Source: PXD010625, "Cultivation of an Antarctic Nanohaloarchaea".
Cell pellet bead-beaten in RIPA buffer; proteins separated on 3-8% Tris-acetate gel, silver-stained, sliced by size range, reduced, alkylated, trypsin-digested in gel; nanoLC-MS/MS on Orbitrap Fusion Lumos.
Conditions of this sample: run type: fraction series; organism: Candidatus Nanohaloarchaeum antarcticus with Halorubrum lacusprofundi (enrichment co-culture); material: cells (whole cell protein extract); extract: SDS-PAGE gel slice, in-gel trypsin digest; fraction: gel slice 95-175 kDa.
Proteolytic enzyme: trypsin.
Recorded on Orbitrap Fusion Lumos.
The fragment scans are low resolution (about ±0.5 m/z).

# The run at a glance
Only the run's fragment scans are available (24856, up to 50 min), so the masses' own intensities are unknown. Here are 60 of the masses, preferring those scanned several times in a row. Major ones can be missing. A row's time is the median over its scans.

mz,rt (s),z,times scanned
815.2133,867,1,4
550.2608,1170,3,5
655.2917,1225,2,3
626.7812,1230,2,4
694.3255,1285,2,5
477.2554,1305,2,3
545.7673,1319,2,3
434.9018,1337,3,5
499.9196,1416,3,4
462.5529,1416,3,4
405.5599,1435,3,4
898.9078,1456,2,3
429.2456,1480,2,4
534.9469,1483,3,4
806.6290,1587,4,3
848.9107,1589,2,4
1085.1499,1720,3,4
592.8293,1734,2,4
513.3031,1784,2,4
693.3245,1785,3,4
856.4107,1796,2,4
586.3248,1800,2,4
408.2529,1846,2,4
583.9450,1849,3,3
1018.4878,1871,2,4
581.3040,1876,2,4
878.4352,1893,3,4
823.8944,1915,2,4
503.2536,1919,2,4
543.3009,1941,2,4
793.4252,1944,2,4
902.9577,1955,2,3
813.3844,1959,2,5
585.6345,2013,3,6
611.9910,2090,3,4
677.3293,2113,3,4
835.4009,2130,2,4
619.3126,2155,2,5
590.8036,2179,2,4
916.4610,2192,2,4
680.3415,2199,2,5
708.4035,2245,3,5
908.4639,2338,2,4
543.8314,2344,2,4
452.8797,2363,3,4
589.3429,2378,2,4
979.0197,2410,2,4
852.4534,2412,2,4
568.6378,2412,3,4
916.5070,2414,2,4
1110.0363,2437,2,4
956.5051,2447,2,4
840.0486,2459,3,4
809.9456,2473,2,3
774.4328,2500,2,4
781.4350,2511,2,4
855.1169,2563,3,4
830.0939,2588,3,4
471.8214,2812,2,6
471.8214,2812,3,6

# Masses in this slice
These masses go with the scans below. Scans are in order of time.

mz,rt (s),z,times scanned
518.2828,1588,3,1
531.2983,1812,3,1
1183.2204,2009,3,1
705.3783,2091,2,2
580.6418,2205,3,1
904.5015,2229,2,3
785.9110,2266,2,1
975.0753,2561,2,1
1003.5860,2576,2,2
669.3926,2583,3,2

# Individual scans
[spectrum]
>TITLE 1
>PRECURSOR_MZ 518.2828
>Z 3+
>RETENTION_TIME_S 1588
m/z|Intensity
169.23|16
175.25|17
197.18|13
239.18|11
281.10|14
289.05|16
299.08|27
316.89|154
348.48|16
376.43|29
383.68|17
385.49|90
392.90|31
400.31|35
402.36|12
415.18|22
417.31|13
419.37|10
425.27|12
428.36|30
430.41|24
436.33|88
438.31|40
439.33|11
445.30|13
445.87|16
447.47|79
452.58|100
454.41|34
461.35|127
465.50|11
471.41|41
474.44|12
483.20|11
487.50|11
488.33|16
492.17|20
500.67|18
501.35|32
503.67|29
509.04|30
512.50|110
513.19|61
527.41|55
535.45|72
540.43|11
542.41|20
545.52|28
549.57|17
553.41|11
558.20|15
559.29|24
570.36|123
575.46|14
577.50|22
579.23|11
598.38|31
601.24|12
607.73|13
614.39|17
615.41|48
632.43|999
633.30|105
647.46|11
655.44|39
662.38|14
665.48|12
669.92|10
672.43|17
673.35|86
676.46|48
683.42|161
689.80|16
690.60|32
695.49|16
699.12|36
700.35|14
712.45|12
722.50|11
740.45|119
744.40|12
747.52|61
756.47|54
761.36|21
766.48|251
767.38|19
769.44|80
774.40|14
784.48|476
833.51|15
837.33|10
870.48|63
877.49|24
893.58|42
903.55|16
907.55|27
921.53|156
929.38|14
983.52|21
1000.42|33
Ranking:
#1 RQDAVLTHPVFNR: 0.99
Peaks accounted for: {"632.43": "y5", "784.48": "b7", "766.48": "b7-H2O", "683.42": "b6", "921.53": "b8", "316.89": "y5^2+", "461.35": "b8^2+", "570.36": "b5", "512.50": "precursor-H2O^3+", "633.30": "y5 isotope", "452.58": "b8-H2O^2+", "385.49": "y6^2+ or y10^3+", "436.33": "y3", "769.44": "y6", "535.45": "y4", "870.48": "y7", "615.41": "y5-NH3", "471.41": "b4", "699.12": "y12^2+", "400.31": "b3", "392.90": "b7^2+", "559.29": "b10^2+", "577.50": "y10^2+", "983.52": "y8", "767.38": "b7-H2O isotope"}

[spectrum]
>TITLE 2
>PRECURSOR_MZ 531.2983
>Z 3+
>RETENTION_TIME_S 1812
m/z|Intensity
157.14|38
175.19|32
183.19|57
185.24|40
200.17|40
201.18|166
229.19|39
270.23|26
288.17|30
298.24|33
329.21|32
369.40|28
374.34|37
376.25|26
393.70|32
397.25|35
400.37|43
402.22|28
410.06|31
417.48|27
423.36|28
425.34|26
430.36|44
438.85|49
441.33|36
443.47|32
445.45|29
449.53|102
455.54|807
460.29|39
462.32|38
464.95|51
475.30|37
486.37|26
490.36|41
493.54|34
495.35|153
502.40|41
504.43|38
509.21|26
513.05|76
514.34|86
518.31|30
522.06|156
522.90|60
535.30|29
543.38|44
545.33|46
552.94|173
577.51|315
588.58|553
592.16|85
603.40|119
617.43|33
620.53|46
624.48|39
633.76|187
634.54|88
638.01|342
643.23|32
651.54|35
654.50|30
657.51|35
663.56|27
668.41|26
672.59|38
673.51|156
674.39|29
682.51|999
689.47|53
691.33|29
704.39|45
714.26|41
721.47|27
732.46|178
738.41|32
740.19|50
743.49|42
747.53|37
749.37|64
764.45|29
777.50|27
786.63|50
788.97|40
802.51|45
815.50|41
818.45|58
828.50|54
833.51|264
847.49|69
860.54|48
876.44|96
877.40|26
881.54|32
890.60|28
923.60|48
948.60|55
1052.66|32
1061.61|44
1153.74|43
Ranking:
#1 DIPLTEHIQELKR: 0.99
Peaks accounted for: {"682.51": "y11^2+", "455.54": "y11^3+", "588.58": "b10^2+", "577.51": "y9^2+", "633.76": "y10^2+", "201.18": "a2", "673.51": "y5", "449.53": "y11-H2O^3+", "786.63": "y6", "923.60": "y7", "545.33": "y4", "1153.74": "y9", "229.19": "b2", "1052.66": "y8", "175.19": "y1", "674.39": "y5 isotope"}

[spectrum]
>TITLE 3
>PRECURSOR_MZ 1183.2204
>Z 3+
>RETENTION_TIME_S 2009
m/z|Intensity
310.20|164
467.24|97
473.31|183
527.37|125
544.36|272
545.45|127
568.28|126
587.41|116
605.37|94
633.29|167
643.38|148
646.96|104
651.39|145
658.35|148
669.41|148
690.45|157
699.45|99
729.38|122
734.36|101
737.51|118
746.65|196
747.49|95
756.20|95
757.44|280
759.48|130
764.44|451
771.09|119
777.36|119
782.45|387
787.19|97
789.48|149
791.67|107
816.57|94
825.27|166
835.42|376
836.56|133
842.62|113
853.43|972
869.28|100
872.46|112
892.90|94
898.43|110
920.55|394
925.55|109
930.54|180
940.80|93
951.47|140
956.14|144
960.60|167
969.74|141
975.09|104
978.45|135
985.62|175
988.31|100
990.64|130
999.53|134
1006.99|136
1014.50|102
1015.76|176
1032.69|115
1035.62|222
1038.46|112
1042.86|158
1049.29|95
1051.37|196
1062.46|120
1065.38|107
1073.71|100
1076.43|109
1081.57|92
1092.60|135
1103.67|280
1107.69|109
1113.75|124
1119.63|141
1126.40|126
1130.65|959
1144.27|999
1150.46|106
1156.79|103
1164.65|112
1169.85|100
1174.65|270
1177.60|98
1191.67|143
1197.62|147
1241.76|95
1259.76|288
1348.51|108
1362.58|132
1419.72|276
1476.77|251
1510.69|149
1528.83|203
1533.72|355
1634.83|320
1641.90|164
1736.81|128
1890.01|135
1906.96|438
Ranking:
#1 NHNTTTIAPTGTTSMIGNTTGGC[Carbamidomethyl]EPIYNVAYYK: 0.99
Peaks accounted for: {"853.43": "b8", "1130.65": "y9", "764.44": "b7-H2O", "1906.96": "y17", "920.55": "y7", "782.45": "b7", "835.42": "b8-H2O", "1533.72": "y13", "1634.83": "y14", "1259.76": "y10", "757.44": "y6", "1419.72": "y11", "544.36": "y4", "1476.77": "y12", "1528.83": "b15", "473.31": "y3", "310.20": "y2", "1641.90": "b16", "643.38": "y5", "669.41": "b6", "651.39": "b6-H2O", "1191.67": "b12-H2O", "1119.63": "y20^2+", "836.56": "b8-H2O isotope", "545.45": "y4 isotope", "568.28": "b5", "925.55": "y16^2+", "1348.51": "y25^2+", "1065.38": "b22^2+", "699.45": "b14^2+", "1177.60": "precursor-H2O^3+", "467.24": "b4", "605.37": "b12^2+"}

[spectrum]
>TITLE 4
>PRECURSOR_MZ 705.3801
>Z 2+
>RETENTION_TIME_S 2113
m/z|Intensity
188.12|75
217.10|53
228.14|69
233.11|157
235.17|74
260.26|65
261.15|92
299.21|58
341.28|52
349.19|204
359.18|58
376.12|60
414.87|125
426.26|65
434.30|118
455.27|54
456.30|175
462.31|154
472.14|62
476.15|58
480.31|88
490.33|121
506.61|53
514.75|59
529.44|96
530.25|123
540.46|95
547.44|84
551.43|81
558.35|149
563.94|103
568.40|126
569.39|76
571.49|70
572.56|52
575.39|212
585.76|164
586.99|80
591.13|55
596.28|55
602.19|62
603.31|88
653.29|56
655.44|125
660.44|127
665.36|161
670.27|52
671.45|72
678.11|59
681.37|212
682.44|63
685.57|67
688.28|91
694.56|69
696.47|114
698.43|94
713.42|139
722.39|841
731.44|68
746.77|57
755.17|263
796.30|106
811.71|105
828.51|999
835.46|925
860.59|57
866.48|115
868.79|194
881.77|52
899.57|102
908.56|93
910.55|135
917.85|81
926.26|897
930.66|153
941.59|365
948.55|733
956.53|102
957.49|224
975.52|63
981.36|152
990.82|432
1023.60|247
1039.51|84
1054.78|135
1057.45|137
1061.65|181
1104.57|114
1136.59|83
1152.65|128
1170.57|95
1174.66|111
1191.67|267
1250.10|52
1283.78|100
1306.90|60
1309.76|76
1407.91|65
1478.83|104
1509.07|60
Ranking:
#1 YANLLLGTNFQR: 0.99
Peaks accounted for: {"828.51": "b8-H2O", "835.46": "y7", "722.39": "y6", "948.55": "y8", "575.39": "b5", "349.19": "b3", "1061.65": "y9", "665.36": "y5", "462.31": "b4", "558.35": "b5-NH3", "660.44": "a6", "434.30": "a4", "696.47": "precursor-H2O^2+", "235.17": "b2", "671.45": "b6-NH3", "217.10": "b2-H2O"}

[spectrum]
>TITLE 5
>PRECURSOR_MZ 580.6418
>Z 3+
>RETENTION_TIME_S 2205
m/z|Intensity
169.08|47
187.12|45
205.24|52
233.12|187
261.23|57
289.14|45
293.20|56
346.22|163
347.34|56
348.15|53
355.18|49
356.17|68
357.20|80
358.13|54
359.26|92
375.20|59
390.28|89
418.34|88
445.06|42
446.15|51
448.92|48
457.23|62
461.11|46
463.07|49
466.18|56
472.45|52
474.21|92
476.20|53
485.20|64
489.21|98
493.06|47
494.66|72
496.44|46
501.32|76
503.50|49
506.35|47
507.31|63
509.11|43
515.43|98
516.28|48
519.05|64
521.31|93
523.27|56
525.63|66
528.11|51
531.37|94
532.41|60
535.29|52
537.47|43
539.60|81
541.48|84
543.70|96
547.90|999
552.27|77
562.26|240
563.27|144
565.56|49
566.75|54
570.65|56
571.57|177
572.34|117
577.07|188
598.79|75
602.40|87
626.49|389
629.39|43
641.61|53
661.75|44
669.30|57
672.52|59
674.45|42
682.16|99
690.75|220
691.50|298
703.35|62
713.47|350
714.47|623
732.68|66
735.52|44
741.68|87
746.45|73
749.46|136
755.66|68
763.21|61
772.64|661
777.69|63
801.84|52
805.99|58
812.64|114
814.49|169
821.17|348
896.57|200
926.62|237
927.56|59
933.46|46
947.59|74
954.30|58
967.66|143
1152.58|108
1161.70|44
Ranking:
#1 VPYEVGQAFFKDLAR: 0.99
Peaks accounted for: {"547.90": "y14^3+", "772.64": "y13^2+", "626.49": "y11^2+", "821.17": "y14^2+", "691.50": "b12^2+", "690.75": "y12^2+", "896.57": "y7", "577.07": "y10^2+", "967.66": "y8", "749.46": "y6", "1152.58": "y10", "489.21": "b4", "515.43": "y13^3+", "359.26": "y3", "474.21": "y4", "602.40": "y5", "457.23": "y4-NH3", "448.92": "y7^2+"}

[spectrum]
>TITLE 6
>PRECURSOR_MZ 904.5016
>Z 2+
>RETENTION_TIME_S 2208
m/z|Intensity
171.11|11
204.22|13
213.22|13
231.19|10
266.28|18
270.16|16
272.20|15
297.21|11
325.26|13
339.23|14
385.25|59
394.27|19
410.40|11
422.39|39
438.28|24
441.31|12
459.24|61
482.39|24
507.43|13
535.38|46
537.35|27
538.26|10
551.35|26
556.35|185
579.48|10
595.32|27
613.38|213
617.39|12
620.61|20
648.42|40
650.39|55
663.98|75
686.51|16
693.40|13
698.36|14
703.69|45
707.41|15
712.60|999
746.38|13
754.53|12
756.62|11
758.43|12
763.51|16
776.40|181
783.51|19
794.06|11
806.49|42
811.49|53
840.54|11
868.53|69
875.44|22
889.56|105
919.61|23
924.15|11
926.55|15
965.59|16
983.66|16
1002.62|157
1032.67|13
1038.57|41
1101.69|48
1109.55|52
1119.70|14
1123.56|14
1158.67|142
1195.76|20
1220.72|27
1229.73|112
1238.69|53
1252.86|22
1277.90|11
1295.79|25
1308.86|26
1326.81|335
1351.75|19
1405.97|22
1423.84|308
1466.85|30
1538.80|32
Ranking:
#1 LGVDPPAGVLLYGPPGTGK: 0.99
Peaks accounted for: {"712.60": "y15^2+", "1326.81": "y14", "1423.84": "y15", "613.38": "y7", "556.35": "y6", "776.40": "y8", "1002.62": "y10", "1158.67": "y12", "1229.73": "y13", "889.56": "y9", "663.98": "y14^2+", "459.24": "y5", "385.25": "b4", "650.39": "b7", "1101.69": "y11", "806.49": "b9", "1538.80": "y16", "595.32": "y7-H2O", "1308.86": "y14-H2O", "482.39": "b5", "919.61": "b10", "1252.86": "b13", "1405.97": "y15-H2O", "1195.76": "b12", "1032.67": "b11", "204.22": "y2"}

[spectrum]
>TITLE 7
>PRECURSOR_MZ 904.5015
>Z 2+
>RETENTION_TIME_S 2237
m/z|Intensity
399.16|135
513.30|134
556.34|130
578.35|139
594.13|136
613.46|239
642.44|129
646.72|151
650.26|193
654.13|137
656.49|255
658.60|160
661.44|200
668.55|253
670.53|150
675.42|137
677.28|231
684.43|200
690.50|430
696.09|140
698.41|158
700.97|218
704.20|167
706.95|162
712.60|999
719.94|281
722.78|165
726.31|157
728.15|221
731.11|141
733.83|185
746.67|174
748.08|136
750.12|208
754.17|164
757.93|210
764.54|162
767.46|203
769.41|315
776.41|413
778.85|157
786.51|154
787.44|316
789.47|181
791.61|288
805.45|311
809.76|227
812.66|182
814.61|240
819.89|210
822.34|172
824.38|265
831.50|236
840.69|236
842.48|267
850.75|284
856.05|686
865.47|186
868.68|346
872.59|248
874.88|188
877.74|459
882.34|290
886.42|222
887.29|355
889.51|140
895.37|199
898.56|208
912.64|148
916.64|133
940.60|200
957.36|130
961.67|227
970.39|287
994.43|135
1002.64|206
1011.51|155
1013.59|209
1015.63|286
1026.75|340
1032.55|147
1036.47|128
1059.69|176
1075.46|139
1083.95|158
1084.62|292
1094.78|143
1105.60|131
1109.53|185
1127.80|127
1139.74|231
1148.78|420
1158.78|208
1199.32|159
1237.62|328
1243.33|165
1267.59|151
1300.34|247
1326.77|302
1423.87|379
Same precursor as scan 6 and at about the same time. Shared peaks include scan 6's y7, y8, y9, y10, y12, y14, y15 and y15^2+.
Ranking:
#1 LGVDPPAGVLLYGPPGTGK: 0.99
Peaks accounted for: {"712.60": "y15^2+", "776.41": "y8", "1423.87": "y15", "1326.77": "y14", "613.46": "y7", "1158.78": "y12", "1002.64": "y10", "650.26": "b7", "1032.55": "b11", "889.51": "y9", "556.34": "y6"}

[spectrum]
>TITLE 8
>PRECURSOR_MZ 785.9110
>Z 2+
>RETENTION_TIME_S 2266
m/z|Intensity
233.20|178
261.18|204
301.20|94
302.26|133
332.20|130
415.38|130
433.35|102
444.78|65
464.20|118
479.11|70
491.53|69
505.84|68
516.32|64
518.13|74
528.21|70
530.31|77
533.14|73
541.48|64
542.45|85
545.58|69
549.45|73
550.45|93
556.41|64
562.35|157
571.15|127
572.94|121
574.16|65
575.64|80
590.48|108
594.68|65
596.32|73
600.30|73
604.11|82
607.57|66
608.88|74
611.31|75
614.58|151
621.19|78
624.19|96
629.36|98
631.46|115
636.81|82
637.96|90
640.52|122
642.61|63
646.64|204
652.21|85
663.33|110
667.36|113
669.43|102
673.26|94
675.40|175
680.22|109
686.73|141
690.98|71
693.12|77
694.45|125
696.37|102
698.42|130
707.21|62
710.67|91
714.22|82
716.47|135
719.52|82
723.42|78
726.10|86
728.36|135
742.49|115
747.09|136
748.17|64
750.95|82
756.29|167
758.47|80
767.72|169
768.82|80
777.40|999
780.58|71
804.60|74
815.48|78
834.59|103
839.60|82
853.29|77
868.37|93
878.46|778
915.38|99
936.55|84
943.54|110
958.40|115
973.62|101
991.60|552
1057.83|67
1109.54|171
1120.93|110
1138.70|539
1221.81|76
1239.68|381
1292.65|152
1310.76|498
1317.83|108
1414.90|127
Ranking:
#1 LFATFLTPSEYGPK: 0.99
Peaks accounted for: {"777.40": "y7", "878.46": "y8", "991.60": "y9", "1138.70": "y10", "1310.76": "y12", "1239.68": "y11", "261.18": "b2", "233.20": "a2", "675.40": "b6-H2O", "562.35": "b5-H2O", "1292.65": "y12-H2O", "332.20": "b3", "464.20": "y4", "663.33": "y6-NH3", "680.22": "y6", "433.35": "b4", "301.20": "y3", "611.31": "y11-H2O^2+"}

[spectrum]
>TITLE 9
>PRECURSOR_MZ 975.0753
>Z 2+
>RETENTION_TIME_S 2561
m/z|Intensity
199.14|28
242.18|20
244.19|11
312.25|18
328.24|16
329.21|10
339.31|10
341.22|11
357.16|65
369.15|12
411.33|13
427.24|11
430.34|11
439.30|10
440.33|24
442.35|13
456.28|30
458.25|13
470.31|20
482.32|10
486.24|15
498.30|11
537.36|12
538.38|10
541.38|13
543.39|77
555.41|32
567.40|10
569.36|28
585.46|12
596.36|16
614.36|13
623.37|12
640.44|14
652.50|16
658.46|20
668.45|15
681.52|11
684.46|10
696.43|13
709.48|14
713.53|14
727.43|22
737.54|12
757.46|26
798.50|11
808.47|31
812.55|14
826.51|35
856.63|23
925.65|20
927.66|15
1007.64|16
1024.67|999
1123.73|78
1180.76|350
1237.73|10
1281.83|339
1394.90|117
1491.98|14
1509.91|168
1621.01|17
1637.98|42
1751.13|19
Ranking:
#1 VVLQDLTGVPAVVDLAALR: 0.99
Peaks accounted for: {"1024.67": "y10", "1180.76": "y12", "1281.83": "y13", "1509.91": "y15", "1394.90": "y14", "1123.73": "y11", "543.39": "y5", "1637.98": "y16", "826.51": "b8", "555.41": "b5", "808.47": "b8-H2O", "199.14": "b2", "757.46": "y7", "440.33": "b4", "856.63": "y8", "658.46": "y6", "430.34": "y4"}

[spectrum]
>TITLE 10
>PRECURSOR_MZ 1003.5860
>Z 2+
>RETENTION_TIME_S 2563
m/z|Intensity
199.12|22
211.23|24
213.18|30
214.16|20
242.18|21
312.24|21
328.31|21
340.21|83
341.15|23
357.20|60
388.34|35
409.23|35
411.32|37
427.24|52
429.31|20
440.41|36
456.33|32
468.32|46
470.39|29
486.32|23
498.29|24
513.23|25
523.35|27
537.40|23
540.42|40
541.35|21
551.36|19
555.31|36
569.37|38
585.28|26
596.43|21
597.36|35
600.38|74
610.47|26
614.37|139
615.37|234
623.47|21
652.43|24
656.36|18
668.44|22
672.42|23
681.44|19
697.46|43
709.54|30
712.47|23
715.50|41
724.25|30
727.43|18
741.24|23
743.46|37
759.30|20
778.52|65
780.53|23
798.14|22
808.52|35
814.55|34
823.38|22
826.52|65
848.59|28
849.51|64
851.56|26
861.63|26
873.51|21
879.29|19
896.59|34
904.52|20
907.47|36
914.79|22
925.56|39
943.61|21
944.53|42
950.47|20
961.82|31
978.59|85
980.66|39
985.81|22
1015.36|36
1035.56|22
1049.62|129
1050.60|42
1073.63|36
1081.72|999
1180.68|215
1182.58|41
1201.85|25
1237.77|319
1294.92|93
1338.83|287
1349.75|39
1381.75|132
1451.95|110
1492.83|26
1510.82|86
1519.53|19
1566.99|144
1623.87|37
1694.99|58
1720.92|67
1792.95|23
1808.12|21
Ranking: no confident match

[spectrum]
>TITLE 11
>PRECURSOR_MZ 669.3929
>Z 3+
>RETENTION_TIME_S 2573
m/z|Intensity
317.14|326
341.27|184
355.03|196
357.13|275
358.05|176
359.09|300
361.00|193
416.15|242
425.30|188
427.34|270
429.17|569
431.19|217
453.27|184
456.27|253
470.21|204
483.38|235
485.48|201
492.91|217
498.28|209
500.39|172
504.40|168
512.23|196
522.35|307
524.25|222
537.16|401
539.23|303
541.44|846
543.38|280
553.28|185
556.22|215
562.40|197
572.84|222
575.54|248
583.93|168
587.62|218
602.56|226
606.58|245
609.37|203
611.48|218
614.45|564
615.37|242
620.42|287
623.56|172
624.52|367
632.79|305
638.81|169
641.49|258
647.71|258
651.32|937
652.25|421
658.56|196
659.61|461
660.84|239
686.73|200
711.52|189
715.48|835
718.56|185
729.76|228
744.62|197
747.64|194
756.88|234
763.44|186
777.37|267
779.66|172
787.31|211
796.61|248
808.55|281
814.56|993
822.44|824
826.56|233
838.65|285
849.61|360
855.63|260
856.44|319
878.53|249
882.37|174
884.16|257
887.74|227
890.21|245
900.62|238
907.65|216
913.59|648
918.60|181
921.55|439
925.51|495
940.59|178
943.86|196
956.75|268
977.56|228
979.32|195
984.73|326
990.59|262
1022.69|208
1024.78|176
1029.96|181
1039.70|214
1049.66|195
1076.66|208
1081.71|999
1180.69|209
Ranking:
#1 VVLQDLTGVPAVVD[Carbamidomethyl]LAALR: 0.40
Peaks accounted for: {"1081.71": "y10", "814.56": "y7", "541.44": "y10^2+", "715.48": "y6", "913.59": "y8", "925.51": "b9", "984.73": "y9", "808.55": "b8-H2O", "543.38": "y5", "826.56": "b8", "492.91": "y9^2+", "1180.69": "y11", "1022.69": "b10", "341.27": "y3-H2O"}

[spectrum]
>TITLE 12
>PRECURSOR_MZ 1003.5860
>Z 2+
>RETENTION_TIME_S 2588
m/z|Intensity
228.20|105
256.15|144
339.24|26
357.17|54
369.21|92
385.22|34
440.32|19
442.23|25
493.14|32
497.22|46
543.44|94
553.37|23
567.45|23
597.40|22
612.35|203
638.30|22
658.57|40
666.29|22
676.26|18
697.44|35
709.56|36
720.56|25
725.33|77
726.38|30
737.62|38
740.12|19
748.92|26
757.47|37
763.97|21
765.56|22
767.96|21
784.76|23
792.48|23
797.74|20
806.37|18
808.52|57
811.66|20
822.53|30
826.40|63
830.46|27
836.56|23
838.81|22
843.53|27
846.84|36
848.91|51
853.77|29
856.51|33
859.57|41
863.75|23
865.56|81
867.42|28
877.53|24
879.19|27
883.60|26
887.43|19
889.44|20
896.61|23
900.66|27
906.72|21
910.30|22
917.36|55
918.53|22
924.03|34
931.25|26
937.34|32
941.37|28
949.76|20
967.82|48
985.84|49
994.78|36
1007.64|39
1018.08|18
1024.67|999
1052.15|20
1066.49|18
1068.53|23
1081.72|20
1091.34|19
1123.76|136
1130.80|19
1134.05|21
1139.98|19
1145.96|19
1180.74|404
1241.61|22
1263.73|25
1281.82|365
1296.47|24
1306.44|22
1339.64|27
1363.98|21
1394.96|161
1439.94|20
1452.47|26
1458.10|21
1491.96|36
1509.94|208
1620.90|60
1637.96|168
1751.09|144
Against scan 9, this peptide measures about 57.02 Da heavier. The peaks in common include scan 9's y8, y10, y11, y12, y13, y14, y15 and y16. Moved by the same mass: scan 9's b2 to 256.15, b4 to 497.22, b5 to 612.35, b8 to 883.60.
Ranking:
#1 [Carbamidomethyl]-VVLQDLTGVPAVVDLAALR: 0.75
Peaks accounted for: {"1024.67": "y10", "1180.74": "y12", "1281.82": "y13", "1509.94": "y15", "612.35": "b5", "1637.96": "y16", "1394.96": "y14", "256.15": "b2", "1751.09": "y17", "1123.76": "y11", "228.20": "a2", "543.44": "y5", "369.21": "b3", "865.56": "b8-H2O", "725.33": "b6", "826.40": "b7", "1620.90": "y16-NH3", "808.52": "b7-H2O", "497.22": "b4", "658.57": "y6", "1007.64": "y10-NH3", "757.47": "y7", "1491.96": "y15-H2O", "697.44": "a6", "856.51": "y8", "726.38": "b6 isotope", "883.60": "b8", "1263.73": "y13-H2O"}

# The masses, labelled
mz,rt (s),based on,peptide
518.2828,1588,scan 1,RQDAVLTHPVFNR
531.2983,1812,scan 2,DIPLTEHIQELKR
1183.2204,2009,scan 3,NHNTTTIAPTGTTSMIGNTTGGC[Carbamidomethyl]EPIYNVAYYK
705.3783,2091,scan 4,YANLLLGTNFQR
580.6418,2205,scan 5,VPYEVGQAFFKDLAR
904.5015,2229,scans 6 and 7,LGVDPPAGVLLYGPPGTGK
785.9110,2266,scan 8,LFATFLTPSEYGPK
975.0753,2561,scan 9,VVLQDLTGVPAVVDLAALR
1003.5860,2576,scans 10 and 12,[Carbamidomethyl]-VVLQDLTGVPAVVDLAALR (uncertain)
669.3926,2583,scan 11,VVLQDLTGVPAVVD[Carbamidomethyl]LAALR (only a guess)